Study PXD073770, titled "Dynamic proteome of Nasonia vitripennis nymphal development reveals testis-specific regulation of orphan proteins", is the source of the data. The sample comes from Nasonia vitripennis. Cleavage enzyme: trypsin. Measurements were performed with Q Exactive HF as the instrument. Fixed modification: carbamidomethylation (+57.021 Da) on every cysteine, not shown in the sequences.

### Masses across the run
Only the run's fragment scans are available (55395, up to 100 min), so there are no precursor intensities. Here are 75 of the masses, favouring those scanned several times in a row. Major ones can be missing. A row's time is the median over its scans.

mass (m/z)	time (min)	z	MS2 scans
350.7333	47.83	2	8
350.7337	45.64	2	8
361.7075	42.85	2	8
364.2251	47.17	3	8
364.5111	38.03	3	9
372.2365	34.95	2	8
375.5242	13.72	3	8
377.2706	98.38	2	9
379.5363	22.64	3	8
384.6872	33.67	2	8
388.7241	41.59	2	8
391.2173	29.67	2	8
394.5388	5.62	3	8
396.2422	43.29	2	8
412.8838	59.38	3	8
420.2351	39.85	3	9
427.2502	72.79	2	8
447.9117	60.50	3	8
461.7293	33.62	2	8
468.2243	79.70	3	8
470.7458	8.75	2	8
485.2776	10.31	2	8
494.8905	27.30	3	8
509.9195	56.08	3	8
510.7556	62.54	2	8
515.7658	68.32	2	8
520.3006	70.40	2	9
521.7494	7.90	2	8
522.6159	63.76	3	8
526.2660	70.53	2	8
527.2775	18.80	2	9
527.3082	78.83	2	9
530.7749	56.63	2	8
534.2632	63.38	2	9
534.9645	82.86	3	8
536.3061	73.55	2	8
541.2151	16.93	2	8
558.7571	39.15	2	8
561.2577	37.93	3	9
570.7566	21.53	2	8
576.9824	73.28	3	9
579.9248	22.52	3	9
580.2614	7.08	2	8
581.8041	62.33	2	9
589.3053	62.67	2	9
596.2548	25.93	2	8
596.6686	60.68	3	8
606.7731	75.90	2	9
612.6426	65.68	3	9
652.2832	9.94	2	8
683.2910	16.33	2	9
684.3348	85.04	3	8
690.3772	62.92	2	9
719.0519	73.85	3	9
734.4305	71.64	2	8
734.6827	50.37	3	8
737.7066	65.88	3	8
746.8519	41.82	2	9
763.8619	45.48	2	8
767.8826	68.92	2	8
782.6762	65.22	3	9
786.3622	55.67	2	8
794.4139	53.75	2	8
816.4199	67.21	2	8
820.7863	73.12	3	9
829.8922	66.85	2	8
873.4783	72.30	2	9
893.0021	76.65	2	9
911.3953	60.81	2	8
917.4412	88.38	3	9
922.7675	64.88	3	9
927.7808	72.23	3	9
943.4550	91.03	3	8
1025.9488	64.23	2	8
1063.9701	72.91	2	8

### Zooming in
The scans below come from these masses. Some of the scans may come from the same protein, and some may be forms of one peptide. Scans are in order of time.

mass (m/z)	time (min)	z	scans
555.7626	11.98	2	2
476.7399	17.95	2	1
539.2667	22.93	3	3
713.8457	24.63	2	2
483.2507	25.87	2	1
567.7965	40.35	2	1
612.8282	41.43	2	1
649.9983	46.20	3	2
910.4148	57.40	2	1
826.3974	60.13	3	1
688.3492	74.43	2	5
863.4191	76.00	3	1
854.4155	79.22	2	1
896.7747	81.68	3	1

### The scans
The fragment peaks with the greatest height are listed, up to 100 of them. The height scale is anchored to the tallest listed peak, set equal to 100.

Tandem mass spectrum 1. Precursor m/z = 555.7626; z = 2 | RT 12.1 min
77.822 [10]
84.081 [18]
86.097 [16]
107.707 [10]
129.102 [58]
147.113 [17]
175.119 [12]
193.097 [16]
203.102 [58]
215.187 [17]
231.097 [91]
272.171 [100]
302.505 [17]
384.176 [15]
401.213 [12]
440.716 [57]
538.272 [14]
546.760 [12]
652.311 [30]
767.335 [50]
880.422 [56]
Proposed peptide: TEIDNHEPR
Certainty: confident, 99%
Not ruled out: none
Protein: Spectrin beta chain (A0A7M7QK87)
Fragment matches: {"y1": 175.119, "y2": 272.171, "y3": 401.213, "y4": 538.272, "y5": 652.311, "y6": 767.335, "y6^2": 384.176, "y7": 880.422, "y7^2": 440.716, "b2": 231.097, "a2": 203.102, "precursor-18^2": 546.760, "imm L/I": 86.097}

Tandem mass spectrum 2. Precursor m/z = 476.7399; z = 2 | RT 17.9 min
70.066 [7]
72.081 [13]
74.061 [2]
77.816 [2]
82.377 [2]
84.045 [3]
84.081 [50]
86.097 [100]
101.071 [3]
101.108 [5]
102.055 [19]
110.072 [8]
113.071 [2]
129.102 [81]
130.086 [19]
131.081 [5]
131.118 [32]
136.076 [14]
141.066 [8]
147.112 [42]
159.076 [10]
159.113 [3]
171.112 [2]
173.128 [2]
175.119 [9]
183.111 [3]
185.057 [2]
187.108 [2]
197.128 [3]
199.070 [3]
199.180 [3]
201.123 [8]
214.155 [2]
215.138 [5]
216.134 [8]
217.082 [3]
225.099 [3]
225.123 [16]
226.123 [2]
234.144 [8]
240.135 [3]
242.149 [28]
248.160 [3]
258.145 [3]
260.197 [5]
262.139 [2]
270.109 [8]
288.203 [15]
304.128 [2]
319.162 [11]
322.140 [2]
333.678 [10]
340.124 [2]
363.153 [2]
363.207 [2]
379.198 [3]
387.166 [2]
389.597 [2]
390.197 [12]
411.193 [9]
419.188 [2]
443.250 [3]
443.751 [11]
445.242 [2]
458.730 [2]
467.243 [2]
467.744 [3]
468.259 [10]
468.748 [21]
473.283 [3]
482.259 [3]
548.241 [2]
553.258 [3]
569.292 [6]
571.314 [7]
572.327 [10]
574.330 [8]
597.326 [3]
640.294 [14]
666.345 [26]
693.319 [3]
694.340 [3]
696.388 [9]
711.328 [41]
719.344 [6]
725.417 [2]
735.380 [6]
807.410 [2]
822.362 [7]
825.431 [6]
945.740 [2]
Proposed peptide: LQASYAGDK
Certainty: confident, 99%
Not ruled out: none
Protein: Spectrin beta chain (A0A7M7QK87)
Fragment matches: {"y1": 147.112, "y2": 262.139, "y3": 319.162, "y4": 390.197, "y5": 553.258, "y6": 640.294, "y7": 711.328, "b2": 242.149, "y1-18": 129.102, "y1-17": 130.086, "y7-18": 693.319, "y8-17": 822.362, "y8-18^2": 411.193, "b2-17": 225.123, "a2": 214.155, "internal-ASY-18": 304.128, "internal-ASY": 322.140, "imm Q-17": 84.045, "imm K-17": 84.081, "imm L/I": 86.097, "imm Q": 101.071, "imm K": 101.108, "imm Y": 136.076}

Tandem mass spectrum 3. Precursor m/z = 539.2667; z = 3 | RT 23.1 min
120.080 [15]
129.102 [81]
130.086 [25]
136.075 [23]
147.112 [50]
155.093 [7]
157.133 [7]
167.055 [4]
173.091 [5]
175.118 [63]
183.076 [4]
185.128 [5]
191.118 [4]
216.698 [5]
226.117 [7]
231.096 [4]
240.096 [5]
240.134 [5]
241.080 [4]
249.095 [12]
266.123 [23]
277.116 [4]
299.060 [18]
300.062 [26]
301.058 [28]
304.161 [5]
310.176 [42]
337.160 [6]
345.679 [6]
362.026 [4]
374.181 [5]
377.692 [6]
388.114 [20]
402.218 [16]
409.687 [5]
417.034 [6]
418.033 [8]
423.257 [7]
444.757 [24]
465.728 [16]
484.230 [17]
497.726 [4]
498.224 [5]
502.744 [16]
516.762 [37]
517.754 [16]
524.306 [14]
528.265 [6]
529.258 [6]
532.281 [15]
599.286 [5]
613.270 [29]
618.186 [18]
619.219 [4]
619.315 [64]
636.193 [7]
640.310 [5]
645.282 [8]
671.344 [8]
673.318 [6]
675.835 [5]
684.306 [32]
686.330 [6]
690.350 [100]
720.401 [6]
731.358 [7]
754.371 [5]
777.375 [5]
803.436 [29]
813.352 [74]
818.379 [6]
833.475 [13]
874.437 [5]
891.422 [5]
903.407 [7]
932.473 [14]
Proposed peptide: HQAFEAEIASNKDR
Certainty: confident, 99%
Not ruled out: none
Protein: Spectrin beta chain (A0A7M7QK87)
Fragment matches: {"y1": 175.118, "y4": 532.281, "y5": 619.315, "y6": 690.350, "y6^2": 345.679, "y7": 803.436, "y7^2": 402.218, "y8": 932.473, "y11^2": 640.310, "y12^2": 675.835, "b2": 266.123, "b3": 337.160, "b4": 484.230, "b5": 613.270, "b6": 684.306, "b7": 813.352, "y6-17": 673.318, "y13-17^2": 731.358, "b2-17": 249.095, "internal-IA-28": 157.133, "internal-IA": 185.128, "internal-FE": 277.116, "imm F": 120.080}
Another precursor seems to contribute: EEM(+15.99)M(+15.99)TLYK [z=2] - y1 147.112, y2 310.176, y3 423.257, y4 524.306, y5 671.344, y6 818.379

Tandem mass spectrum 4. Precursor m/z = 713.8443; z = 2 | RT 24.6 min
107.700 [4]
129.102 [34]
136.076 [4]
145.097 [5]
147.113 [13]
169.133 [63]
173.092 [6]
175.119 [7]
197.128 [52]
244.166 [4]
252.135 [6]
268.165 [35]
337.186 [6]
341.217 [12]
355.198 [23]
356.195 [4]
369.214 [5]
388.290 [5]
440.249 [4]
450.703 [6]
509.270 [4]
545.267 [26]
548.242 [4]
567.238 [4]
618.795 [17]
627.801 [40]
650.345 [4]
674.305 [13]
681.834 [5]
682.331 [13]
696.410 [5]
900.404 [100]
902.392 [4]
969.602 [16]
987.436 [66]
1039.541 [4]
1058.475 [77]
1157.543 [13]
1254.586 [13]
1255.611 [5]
Proposed peptide: ATPVASPEEPSGER
Certainty: confident, 99%
Not ruled out: none
Protein: Spectrin beta chain (A0A7M7QK87)
Fragment matches: {"y1": 175.119, "y5": 545.267, "y6": 674.305, "y8": 900.404, "y8^2": 450.703, "y9": 987.436, "y10": 1058.475, "y11": 1157.543, "y12": 1254.586, "y12^2": 627.801, "b2": 173.092, "b4": 369.214, "b5": 440.249, "y12-18^2": 618.795, "b3-18": 252.135, "b6-18": 509.270, "a2": 145.097, "a4": 341.217, "internal-PV-28": 169.133, "internal-PV": 197.128, "internal-PVA": 268.165, "internal-PVAS": 355.198}

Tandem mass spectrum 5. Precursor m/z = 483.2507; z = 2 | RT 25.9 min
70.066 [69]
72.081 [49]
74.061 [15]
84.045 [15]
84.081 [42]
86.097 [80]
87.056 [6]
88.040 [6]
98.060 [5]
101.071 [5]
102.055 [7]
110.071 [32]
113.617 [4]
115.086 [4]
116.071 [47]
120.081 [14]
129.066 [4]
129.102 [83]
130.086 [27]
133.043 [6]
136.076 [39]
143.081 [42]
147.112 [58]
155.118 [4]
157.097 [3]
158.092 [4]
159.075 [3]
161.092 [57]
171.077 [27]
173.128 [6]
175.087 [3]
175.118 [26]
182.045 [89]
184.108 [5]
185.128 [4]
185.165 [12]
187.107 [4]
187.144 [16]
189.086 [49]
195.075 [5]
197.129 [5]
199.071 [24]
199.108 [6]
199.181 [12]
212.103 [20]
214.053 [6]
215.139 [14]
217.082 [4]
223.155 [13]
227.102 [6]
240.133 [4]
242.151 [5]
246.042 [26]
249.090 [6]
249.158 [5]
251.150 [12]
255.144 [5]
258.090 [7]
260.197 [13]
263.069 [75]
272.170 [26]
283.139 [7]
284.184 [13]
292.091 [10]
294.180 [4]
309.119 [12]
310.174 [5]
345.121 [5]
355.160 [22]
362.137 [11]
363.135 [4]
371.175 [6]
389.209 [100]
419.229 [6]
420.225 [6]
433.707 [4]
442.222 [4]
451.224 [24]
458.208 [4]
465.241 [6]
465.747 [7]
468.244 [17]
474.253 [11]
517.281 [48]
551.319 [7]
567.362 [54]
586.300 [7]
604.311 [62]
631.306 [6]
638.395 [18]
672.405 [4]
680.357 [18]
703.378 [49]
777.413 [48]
Proposed peptide: STPEQLYK
Certainty: confident, 99%
Not ruled out: none
Protein: Spectrin beta chain (A0A7M7QK87)
Fragment matches: {"y1": 147.112, "y2": 310.174, "y4": 551.319, "y5": 680.357, "y6": 777.413, "y6^2": 389.209, "b2": 189.086, "y1-18": 129.102, "y1-17": 130.086, "b2-18": 171.077, "a2": 161.092, "internal-PEQ": 355.160, "internal-PEQL": 468.244, "internal-PEQLY": 631.306, "imm P": 70.066, "imm T": 74.061, "imm E-18": 84.045, "imm K-17": 84.081, "imm L/I": 86.097, "imm Q": 101.071, "imm E": 102.055, "imm Y": 136.076}
Another precursor seems to contribute: DM(+15.99)VSPCIK [z=2] - y2 260.197, b2 263.069, b3 362.137, y3 420.225, y4 517.281, y5 604.311, y6 703.378

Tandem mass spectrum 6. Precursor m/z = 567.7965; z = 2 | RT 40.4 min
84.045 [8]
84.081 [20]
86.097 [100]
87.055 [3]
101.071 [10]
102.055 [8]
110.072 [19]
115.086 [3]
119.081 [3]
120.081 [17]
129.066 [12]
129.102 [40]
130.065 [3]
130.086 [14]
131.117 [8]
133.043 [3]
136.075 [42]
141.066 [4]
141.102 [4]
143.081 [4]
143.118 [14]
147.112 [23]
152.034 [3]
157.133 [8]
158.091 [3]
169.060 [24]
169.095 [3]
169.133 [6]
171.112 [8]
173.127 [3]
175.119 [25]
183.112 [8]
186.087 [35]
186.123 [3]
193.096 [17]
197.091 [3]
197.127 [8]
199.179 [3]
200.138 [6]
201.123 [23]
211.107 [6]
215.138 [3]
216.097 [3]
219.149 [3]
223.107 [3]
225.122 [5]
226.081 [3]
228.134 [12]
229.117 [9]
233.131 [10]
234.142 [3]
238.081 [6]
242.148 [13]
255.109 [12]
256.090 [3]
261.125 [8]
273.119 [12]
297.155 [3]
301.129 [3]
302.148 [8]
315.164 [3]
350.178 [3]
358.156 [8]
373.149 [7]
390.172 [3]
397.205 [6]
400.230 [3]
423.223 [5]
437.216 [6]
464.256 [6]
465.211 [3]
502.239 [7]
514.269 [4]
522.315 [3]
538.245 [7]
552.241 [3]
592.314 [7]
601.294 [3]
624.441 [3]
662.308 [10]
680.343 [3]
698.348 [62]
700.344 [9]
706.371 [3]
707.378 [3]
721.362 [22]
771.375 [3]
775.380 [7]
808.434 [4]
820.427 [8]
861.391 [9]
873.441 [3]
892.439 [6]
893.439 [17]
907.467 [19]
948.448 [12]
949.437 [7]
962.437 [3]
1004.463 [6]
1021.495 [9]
Proposed peptide: INSVEQFAAR
Certainty: confident, 99%
Not ruled out: none
Protein: Spectrin beta chain (A0A7M7QK87)
Fragment matches: {"y1": 175.119, "y4": 464.256, "y5": 592.314, "y6": 721.362, "y7": 820.427, "y8": 907.467, "y9": 1021.495, "b2": 228.134, "b3": 315.164, "y1-17": 158.091, "y9-17": 1004.463, "b2-17": 211.107, "b3-18": 297.155, "b4-17": 397.205, "a2": 200.138, "imm E-18": 84.045, "imm L/I": 86.097, "imm N": 87.055, "imm Q": 101.071, "imm E": 102.055, "imm F": 120.081}

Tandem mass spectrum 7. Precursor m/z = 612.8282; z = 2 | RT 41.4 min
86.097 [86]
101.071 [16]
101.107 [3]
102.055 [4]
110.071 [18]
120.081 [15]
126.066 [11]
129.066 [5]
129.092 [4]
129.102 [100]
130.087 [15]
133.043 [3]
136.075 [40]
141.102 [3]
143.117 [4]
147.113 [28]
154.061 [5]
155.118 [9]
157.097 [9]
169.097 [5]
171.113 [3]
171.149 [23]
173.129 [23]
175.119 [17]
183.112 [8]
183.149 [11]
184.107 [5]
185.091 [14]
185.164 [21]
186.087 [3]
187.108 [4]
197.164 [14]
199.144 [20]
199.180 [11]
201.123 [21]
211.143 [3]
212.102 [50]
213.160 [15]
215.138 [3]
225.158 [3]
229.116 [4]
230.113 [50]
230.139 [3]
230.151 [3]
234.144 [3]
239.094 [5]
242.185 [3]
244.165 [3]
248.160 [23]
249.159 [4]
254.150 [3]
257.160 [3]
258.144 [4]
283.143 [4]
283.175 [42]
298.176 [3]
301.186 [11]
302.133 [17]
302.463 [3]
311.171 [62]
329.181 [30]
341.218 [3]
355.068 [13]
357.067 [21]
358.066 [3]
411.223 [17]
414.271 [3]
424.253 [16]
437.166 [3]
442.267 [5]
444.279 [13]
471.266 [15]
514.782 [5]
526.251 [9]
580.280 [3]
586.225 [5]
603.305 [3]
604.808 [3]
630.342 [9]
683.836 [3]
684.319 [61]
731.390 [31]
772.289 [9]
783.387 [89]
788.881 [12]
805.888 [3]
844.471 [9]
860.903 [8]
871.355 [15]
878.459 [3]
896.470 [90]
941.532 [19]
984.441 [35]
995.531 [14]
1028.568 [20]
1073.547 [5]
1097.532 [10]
Proposed peptide: GATVIVASDYTK
Certainty: confident, 99%
Not ruled out: none
Protein: Spectrin beta chain (A0A7M7QK87)
Fragment matches: {"y1": 147.113, "y2": 248.160, "y3": 411.223, "y4": 526.251, "y6": 684.319, "y7": 783.387, "y8": 896.470, "y9": 995.531, "b2": 129.066, "b3": 230.113, "b4": 329.181, "b5": 442.267, "y1-18": 129.102, "y1-17": 130.087, "y2-18": 230.151, "y8-18": 878.459, "b3-18": 212.102, "b4-18": 311.171, "b5-18": 424.253, "a2": 101.071, "a4": 301.186, "a5": 414.271, "internal-VA-28": 143.117, "internal-VA": 171.113, "internal-TV-28": 173.129, "internal-TV-18": 183.112, "internal-VI-28": 185.164, "internal-TV": 201.123, "internal-VI": 213.160, "internal-VAS": 258.144, "internal-ASDY": 437.166, "imm L/I": 86.097, "imm K": 101.107, "imm Y": 136.075}

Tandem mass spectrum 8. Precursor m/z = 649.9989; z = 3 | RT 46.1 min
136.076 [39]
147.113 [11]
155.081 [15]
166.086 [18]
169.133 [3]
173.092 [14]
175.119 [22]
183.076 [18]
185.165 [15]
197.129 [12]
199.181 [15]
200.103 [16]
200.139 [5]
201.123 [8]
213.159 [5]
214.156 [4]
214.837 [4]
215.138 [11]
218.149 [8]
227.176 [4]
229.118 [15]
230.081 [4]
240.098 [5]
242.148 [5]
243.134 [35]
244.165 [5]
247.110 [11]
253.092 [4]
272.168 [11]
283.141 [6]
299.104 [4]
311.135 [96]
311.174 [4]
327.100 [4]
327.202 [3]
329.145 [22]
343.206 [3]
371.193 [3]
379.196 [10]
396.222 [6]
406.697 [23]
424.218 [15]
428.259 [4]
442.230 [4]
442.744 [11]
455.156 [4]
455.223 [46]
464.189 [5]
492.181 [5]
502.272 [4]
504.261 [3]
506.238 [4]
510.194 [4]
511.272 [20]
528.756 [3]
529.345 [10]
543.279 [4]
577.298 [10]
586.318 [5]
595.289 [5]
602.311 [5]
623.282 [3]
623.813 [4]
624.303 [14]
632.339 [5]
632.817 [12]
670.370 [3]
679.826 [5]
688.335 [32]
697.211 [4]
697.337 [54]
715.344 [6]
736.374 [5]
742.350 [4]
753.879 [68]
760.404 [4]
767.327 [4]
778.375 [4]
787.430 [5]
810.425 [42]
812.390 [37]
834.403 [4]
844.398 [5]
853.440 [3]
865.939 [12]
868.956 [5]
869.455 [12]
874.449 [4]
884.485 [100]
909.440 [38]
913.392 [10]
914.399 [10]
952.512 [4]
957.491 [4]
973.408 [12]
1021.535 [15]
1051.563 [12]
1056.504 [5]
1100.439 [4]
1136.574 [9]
Proposed peptide: EAQLIEQDHPEEAAVIR
Certainty: confident, 99%
Not ruled out: none
Protein: Spectrin beta chain (A0A7M7QK87)
Fragment matches: {"y1": 175.119, "y5": 529.345, "y7": 787.430, "y8": 884.485, "y8^2": 442.744, "y9": 1021.535, "y9^2": 511.272, "y10": 1136.574, "y11^2": 632.817, "y12^2": 697.337, "y13^2": 753.879, "y14^2": 810.425, "y15^2": 874.449, "b3": 329.145, "b4": 442.230, "y9-18^2": 502.272, "y11-18^2": 623.813, "y11-17^2": 624.303, "y12-18^2": 688.335, "y15-17^2": 865.939, "b2-18": 183.076, "b3-18": 311.135, "b4-18": 424.218, "a2": 173.092, "internal-VI-28": 185.165, "internal-LI-28": 199.181, "internal-AQ": 200.103, "internal-VI": 213.159, "internal-QL-28": 214.156, "internal-IE-28": 215.138, "internal-LI": 227.176, "internal-QL": 242.148, "internal-IE": 243.134, "internal-DH": 253.092, "internal-IEQ": 371.193, "internal-EQDH": 510.194}

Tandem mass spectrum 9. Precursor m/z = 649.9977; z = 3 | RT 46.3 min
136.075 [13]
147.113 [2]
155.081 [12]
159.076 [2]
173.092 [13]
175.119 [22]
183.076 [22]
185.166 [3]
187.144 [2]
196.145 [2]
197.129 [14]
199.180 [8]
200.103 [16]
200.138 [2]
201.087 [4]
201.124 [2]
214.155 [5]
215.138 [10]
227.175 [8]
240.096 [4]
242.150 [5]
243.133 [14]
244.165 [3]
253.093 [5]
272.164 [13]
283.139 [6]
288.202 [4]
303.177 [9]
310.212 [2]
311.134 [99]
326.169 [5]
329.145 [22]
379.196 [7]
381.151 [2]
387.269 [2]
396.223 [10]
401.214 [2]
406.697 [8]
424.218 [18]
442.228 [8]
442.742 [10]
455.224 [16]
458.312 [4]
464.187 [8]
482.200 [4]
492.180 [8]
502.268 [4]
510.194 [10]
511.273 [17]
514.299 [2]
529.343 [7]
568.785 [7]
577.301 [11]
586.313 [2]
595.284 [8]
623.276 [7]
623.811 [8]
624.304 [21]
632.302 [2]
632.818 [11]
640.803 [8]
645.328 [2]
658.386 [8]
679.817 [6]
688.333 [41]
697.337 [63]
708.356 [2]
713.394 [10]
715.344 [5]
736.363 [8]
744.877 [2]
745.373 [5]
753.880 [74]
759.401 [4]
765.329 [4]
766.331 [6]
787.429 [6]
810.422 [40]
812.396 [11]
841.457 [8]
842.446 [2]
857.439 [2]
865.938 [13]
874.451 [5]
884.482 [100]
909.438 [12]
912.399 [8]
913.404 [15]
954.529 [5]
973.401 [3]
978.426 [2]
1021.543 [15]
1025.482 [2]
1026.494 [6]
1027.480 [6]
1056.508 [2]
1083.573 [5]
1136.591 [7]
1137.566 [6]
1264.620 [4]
Same precursor as scan 8 and at about the same time. Shared peaks include that scan's y8^2, y9, y9^2, y11^2, y12^2, y13^2, y14^2 and y15^2.
Proposed peptide: EAQLIEQDHPEEAAVIR
Certainty: confident, 99%
Not ruled out: none
Protein: Spectrin beta chain (A0A7M7QK87)
Fragment matches: {"y1": 175.119, "y2": 288.202, "y3": 387.269, "y4": 458.312, "y5": 529.343, "y6": 658.386, "y7": 787.429, "y8": 884.482, "y8^2": 442.742, "y9": 1021.543, "y9^2": 511.273, "y10^2": 568.785, "y11": 1264.620, "y11^2": 632.818, "y12^2": 697.337, "y13^2": 753.880, "y14^2": 810.422, "y15^2": 874.451, "b2": 201.087, "b3": 329.145, "b4": 442.228, "y9-18^2": 502.268, "y11-18^2": 623.811, "y11-17^2": 624.304, "y12-18^2": 688.333, "y13-18^2": 744.877, "y13-17^2": 745.373, "y15-17^2": 865.938, "b2-18": 183.076, "b3-18": 311.134, "b4-18": 424.218, "b8-18": 909.438, "a2": 173.092, "internal-LI-28": 199.180, "internal-AQ": 200.103, "internal-QL-28": 214.155, "internal-LI": 227.175, "internal-QL": 242.150, "internal-IE": 243.133, "internal-DH": 253.093, "internal-QDH": 381.151, "internal-EQDH": 510.194}
Another precursor seems to contribute: ITELQAQIEPR [z=2] - b2 215.138, y3 401.214, y4 514.299, y6 713.394, y7 841.457, y8 954.529, y9 1083.573

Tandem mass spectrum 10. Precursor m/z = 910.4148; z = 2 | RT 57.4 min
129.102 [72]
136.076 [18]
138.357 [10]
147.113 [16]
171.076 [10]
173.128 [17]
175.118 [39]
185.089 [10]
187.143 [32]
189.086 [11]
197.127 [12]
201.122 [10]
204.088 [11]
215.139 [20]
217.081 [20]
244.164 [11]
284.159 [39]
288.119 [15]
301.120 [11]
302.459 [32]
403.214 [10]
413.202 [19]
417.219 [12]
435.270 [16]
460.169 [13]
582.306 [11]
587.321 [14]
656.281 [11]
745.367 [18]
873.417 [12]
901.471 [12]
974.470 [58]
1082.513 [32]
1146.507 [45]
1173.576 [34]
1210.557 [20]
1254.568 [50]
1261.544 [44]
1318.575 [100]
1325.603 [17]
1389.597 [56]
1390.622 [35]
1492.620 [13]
Proposed peptide: LTSEAGDGDTQYM(+15.99)FLR
Certainty: confident, 99%
Not ruled out: none
Protein: Spectrin beta chain (A0A7M7QK87)
Fragment matches: {"y1": 175.118, "y3": 435.270, "y4": 582.306, "y5": 745.367, "y6": 873.417, "y7": 974.470, "y9": 1146.507, "y10": 1261.544, "y11": 1318.575, "y12": 1389.597, "b2": 215.139, "y11-64": 1254.568, "y12-64": 1325.603, "b2-18": 197.127, "b3-18": 284.159, "b4-18": 413.202, "b7-18": 656.281, "a2": 187.143, "internal-TS-18": 171.076, "internal-TS": 189.086, "internal-SE": 217.081, "internal-SEA": 288.119, "imm Y": 136.076}

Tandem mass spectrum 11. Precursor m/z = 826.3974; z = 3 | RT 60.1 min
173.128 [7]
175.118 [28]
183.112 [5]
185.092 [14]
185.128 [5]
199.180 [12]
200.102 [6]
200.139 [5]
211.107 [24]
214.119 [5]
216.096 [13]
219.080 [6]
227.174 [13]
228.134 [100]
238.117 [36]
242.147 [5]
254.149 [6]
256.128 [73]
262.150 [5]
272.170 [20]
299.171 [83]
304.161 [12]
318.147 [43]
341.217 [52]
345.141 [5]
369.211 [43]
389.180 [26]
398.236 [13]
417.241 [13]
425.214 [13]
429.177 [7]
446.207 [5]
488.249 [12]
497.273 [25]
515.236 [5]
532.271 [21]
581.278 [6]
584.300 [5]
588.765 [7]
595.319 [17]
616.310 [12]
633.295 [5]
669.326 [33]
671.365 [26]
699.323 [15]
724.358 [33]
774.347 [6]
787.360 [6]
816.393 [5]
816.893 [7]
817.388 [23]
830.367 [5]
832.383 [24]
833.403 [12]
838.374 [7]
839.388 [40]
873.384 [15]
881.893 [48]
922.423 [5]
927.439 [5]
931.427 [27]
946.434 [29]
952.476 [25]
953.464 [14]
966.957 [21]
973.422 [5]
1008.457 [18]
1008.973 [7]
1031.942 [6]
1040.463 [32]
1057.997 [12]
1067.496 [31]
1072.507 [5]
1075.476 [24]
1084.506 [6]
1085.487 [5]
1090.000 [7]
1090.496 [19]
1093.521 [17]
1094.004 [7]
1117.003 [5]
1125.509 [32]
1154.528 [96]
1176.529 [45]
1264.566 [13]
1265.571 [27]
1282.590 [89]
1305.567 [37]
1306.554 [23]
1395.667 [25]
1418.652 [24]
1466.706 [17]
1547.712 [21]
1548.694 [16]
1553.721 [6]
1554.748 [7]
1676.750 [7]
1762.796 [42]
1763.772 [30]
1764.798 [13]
Proposed peptide: VQAVM(+15.99)AVSQELETENYHDIER
Certainty: fairly confident, 90%
Not ruled out: none
Protein: Spectrin beta chain (A0A7M7QK87)
Fragment matches: {"y1": 175.118, "y2": 304.161, "y3": 417.241, "y4": 532.271, "y5": 669.326, "y6": 832.383, "y7": 946.434, "y8": 1075.476, "y9": 1176.529, "y9^2": 588.765, "y10": 1305.567, "y11": 1418.652, "y12^2": 774.347, "y13^2": 838.374, "y14": 1762.796, "y14^2": 881.893, "y15^2": 931.427, "y16^2": 966.957, "y17^2": 1040.463, "y18^2": 1090.000, "y19^2": 1125.509, "b2": 228.134, "b3": 299.171, "b4": 398.236, "b6": 616.310, "y14-17^2": 873.384, "y15-18^2": 922.423, "y17-17^2": 1031.942, "y18-64^2": 1057.997, "y19-64^2": 1093.521, "y19-17^2": 1117.003, "b2-17": 211.107, "a2": 200.139, "internal-QA": 200.102, "internal-SQ": 216.096, "internal-M(+15.99)A": 219.080, "internal-AVM(+15.99)": 318.147, "internal-SQE": 345.141, "internal-QAVM(+15.99)": 446.207}

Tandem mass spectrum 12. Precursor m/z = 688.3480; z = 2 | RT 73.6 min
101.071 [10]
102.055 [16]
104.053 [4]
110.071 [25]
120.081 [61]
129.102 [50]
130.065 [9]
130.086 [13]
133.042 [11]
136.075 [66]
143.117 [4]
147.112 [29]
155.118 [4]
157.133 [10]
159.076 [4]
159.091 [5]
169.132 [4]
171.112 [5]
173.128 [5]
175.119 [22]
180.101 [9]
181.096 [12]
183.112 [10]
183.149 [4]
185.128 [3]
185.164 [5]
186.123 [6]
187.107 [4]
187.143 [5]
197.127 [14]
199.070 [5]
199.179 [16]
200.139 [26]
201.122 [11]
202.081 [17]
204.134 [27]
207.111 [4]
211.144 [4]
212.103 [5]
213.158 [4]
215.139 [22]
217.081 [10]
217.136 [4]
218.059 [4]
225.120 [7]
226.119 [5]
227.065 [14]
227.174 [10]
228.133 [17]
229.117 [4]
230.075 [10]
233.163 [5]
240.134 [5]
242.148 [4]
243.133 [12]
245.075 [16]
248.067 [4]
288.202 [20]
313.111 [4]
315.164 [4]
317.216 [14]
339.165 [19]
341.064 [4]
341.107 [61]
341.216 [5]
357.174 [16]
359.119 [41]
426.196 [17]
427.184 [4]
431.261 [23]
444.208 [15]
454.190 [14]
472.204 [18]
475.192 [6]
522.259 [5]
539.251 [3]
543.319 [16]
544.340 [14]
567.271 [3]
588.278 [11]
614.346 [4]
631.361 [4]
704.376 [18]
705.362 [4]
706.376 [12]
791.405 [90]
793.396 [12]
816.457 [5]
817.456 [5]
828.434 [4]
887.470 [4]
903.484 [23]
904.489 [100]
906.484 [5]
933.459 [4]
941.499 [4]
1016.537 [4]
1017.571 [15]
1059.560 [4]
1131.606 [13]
Proposed peptide: EDNLLSCINLGK
Certainty: confident, 99%
Not ruled out: none
Protein: Spectrin beta chain (A0A7M7QK87)
Fragment matches: {"y1": 147.112, "y2": 204.134, "y3": 317.216, "y4": 431.261, "y5": 544.340, "y6": 704.376, "y7": 791.405, "y8": 904.489, "y9": 1017.571, "y10": 1131.606, "b2": 245.075, "b3": 359.119, "b4": 472.204, "y1-18": 129.102, "y1-17": 130.086, "y2-18": 186.123, "y2-17": 187.107, "y8-17": 887.470, "b2-18": 227.065, "b3-18": 341.107, "b4-18": 454.190, "b5-18": 567.271, "a1": 102.055, "a2": 217.081, "a4": 444.208, "internal-LG-28": 143.117, "internal-LG": 171.112, "internal-LS-28": 173.128, "internal-LS-18": 183.112, "internal-LL-28": 199.179, "internal-NL-28": 200.139, "internal-LS": 201.122, "internal-DN-28": 202.081, "internal-LL": 227.174, "internal-NL": 228.133, "internal-DN": 230.075, "internal-SC": 248.067, "internal-NLL": 341.216, "internal-SCIN": 475.192, "imm C(cam)": 133.042}

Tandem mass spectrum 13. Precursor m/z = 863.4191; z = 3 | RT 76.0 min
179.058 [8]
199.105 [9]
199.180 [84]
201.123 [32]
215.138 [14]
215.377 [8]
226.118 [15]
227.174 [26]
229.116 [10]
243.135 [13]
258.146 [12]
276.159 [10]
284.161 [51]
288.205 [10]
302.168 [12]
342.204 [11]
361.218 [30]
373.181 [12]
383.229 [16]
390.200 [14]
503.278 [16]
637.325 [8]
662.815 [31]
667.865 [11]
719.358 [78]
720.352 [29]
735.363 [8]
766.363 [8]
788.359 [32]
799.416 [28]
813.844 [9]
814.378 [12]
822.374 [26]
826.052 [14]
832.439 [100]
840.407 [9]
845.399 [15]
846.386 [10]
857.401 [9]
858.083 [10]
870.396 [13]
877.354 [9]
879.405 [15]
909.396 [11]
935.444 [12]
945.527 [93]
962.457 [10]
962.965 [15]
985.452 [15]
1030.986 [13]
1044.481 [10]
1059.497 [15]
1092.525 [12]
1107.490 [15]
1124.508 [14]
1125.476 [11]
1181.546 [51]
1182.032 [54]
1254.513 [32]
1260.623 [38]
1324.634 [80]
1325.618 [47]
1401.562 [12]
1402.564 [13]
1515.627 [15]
Proposed peptide: LIDEGHEDSEEFNKLISELNEK
Certainty: confident, 99%
Not ruled out: none
Protein: Spectrin beta chain (A0A7M7QK87)
Fragment matches: {"y2": 276.159, "y3": 390.200, "y4": 503.278, "y6": 719.358, "y7": 832.439, "y8": 945.527, "y11^2": 667.865, "y16^2": 962.457, "y17^2": 1030.986, "y18^2": 1059.497, "y20^2": 1181.546, "b2": 227.174, "b3": 342.204, "b8": 909.396, "b10": 1125.476, "b11": 1254.513, "b12": 1401.562, "b13": 1515.627, "b14^2": 822.374, "b16^2": 935.444, "y2-18": 258.146, "y4-18^2": 243.135, "b14-17^2": 813.844, "b15-17^2": 870.396, "a2": 199.180, "precursor-18^3": 857.401, "internal-IS": 201.123, "y16^2 iso1": 962.965, "b12 iso1": 1402.564}

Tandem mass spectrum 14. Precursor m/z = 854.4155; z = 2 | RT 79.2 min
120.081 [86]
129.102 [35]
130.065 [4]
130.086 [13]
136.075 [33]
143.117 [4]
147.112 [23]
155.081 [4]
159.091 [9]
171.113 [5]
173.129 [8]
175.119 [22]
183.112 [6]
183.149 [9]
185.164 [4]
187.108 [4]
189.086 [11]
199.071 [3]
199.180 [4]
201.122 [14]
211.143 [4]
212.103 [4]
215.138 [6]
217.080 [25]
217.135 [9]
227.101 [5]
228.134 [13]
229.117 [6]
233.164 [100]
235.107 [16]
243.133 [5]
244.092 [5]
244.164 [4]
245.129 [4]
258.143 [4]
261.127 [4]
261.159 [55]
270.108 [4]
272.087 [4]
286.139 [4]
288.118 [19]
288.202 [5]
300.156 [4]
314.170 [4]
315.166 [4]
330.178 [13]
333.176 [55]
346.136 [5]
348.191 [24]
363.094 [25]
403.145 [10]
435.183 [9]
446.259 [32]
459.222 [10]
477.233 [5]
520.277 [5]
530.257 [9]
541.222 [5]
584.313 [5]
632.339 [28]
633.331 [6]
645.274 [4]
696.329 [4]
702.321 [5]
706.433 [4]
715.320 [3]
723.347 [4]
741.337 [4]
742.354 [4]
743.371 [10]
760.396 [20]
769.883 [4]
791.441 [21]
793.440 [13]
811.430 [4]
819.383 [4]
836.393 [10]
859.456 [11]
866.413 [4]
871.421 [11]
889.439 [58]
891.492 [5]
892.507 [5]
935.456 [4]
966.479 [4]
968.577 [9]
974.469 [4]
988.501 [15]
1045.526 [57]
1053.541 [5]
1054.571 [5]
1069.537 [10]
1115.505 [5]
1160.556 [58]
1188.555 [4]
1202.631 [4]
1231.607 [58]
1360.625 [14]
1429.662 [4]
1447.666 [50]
Proposed peptide: LFSEADGVEQWIGEK
Certainty: confident, 99%
Not ruled out: none
Protein: Spectrin beta chain (A0A7M7QK87)
Fragment matches: {"y1": 147.112, "y3": 333.176, "y4": 446.259, "y5": 632.339, "y6": 760.396, "y7": 889.439, "y8": 988.501, "y9": 1045.526, "y10": 1160.556, "y12": 1360.625, "y13": 1447.666, "b2": 261.159, "b3": 348.191, "b4": 477.233, "b8": 819.383, "y1-18": 129.102, "y1-17": 130.086, "y2-18": 258.143, "y3-18": 315.166, "y6-17": 743.371, "y7-18": 871.421, "y13-18": 1429.662, "b3-18": 330.178, "b4-18": 459.222, "b5-18": 530.257, "a2": 233.164, "internal-IG-28": 143.117, "internal-IG": 171.113, "internal-SE-28": 189.086, "internal-SE-18": 199.071, "internal-VE-28": 201.122, "internal-SE": 217.080, "internal-VE": 229.117, "internal-FS": 235.107, "internal-ADG": 244.092, "internal-SEA-18": 270.108, "internal-GVE": 286.139, "internal-SEA": 288.118, "internal-IGE": 300.156, "internal-SEAD": 403.145, "internal-FSEA": 435.183, "imm F": 120.081, "imm W": 159.091}

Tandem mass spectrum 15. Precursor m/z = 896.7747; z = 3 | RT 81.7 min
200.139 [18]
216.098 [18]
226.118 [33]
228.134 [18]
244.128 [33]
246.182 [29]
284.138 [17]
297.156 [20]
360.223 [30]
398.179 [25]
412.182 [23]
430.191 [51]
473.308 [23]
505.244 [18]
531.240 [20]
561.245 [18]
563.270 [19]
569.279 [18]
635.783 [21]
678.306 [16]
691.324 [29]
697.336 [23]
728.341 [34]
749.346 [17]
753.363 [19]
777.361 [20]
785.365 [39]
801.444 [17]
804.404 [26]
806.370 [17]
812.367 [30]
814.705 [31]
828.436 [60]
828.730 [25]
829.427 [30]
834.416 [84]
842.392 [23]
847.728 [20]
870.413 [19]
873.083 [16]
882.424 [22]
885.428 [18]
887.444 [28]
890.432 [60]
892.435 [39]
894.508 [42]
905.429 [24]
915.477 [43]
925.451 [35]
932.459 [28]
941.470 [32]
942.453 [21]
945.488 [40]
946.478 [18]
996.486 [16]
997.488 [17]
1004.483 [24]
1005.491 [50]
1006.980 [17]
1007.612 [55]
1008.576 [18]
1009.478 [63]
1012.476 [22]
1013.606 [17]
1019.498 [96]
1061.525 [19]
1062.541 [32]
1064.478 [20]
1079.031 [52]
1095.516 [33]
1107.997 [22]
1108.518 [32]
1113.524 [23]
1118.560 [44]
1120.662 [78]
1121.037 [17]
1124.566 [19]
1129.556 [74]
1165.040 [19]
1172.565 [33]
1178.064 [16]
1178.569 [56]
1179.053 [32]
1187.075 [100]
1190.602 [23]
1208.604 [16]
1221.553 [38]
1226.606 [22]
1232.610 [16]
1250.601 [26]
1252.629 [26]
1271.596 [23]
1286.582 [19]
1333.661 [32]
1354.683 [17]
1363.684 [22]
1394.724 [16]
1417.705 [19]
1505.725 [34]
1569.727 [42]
Proposed peptide: HGNFIQDLSTLQ(+0.98)SQVSQIQEESAK
Certainty: tentative, 60%
Not ruled out: HGNFIQDLSTLQSQVSQIQEESAK with an M+1 precursor (doubtful, 30%); HGNFIQDLSTLQSQ(+0.98)VSQIQEESAK (doubtful, 10%)
Protein: Spectrin beta chain (A0A7M7QK87)
Fragment matches (best match): {"y5": 563.270, "y6": 691.324, "y7": 804.404, "y8": 932.459, "y9": 1019.498, "y10": 1118.560, "y12": 1333.661, "y16^2": 882.424, "y18^2": 996.486, "y21^2": 1190.602, "b5": 569.279, "b6": 697.336, "b7": 812.367, "b8": 925.451, "b9": 1012.476, "b10": 1113.524, "b11": 1226.606, "b23^2": 1271.596, "y2-18": 200.139, "b10-18": 1095.516, "b11-18": 1208.604, "b14-17^2": 777.361, "b16-17^2": 870.413}

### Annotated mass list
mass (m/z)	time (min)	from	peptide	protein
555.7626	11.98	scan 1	TEIDNHEPR	Spectrin beta chain (A0A7M7QK87)
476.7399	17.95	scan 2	LQASYAGDK	Spectrin beta chain (A0A7M7QK87)
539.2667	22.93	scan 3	HQAFEAEIASNKDR	Spectrin beta chain (A0A7M7QK87)
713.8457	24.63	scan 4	ATPVASPEEPSGER	Spectrin beta chain (A0A7M7QK87)
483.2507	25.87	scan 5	STPEQLYK	Spectrin beta chain (A0A7M7QK87)
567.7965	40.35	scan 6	INSVEQFAAR	Spectrin beta chain (A0A7M7QK87)
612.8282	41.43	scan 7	GATVIVASDYTK	Spectrin beta chain (A0A7M7QK87)
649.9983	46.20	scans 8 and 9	EAQLIEQDHPEEAAVIR	Spectrin beta chain (A0A7M7QK87)
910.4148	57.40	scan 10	LTSEAGDGDTQYM(+15.99)FLR	Spectrin beta chain (A0A7M7QK87)
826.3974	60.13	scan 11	VQAVM(+15.99)AVSQELETENYHDIER	Spectrin beta chain (A0A7M7QK87)
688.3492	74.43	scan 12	EDNLLSCINLGK	Spectrin beta chain (A0A7M7QK87)
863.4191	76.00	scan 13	LIDEGHEDSEEFNKLISELNEK	Spectrin beta chain (A0A7M7QK87)
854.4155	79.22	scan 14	LFSEADGVEQWIGEK	Spectrin beta chain (A0A7M7QK87)
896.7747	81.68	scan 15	HGNFIQDLSTLQ(+0.98)SQVSQIQEESAK (modification uncertain)	Spectrin beta chain (A0A7M7QK87)

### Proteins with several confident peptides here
- Scans 1, 2, 3, 4, 5, 6, 7, 8, 9, 10, 11, 12, 13, 14 and 15: 14 peptides of Spectrin beta chain (A0A7M7QK87). These scans cover residues 474-494, 850-864, 1014-1030, 1124-1139, 1223-1232, 1314-1327, 1532-1540, 1551-1572, 1845-1877, 1963-1974, 2115-2128, 2217-2224 and 2233-2244 of its 2313 residues.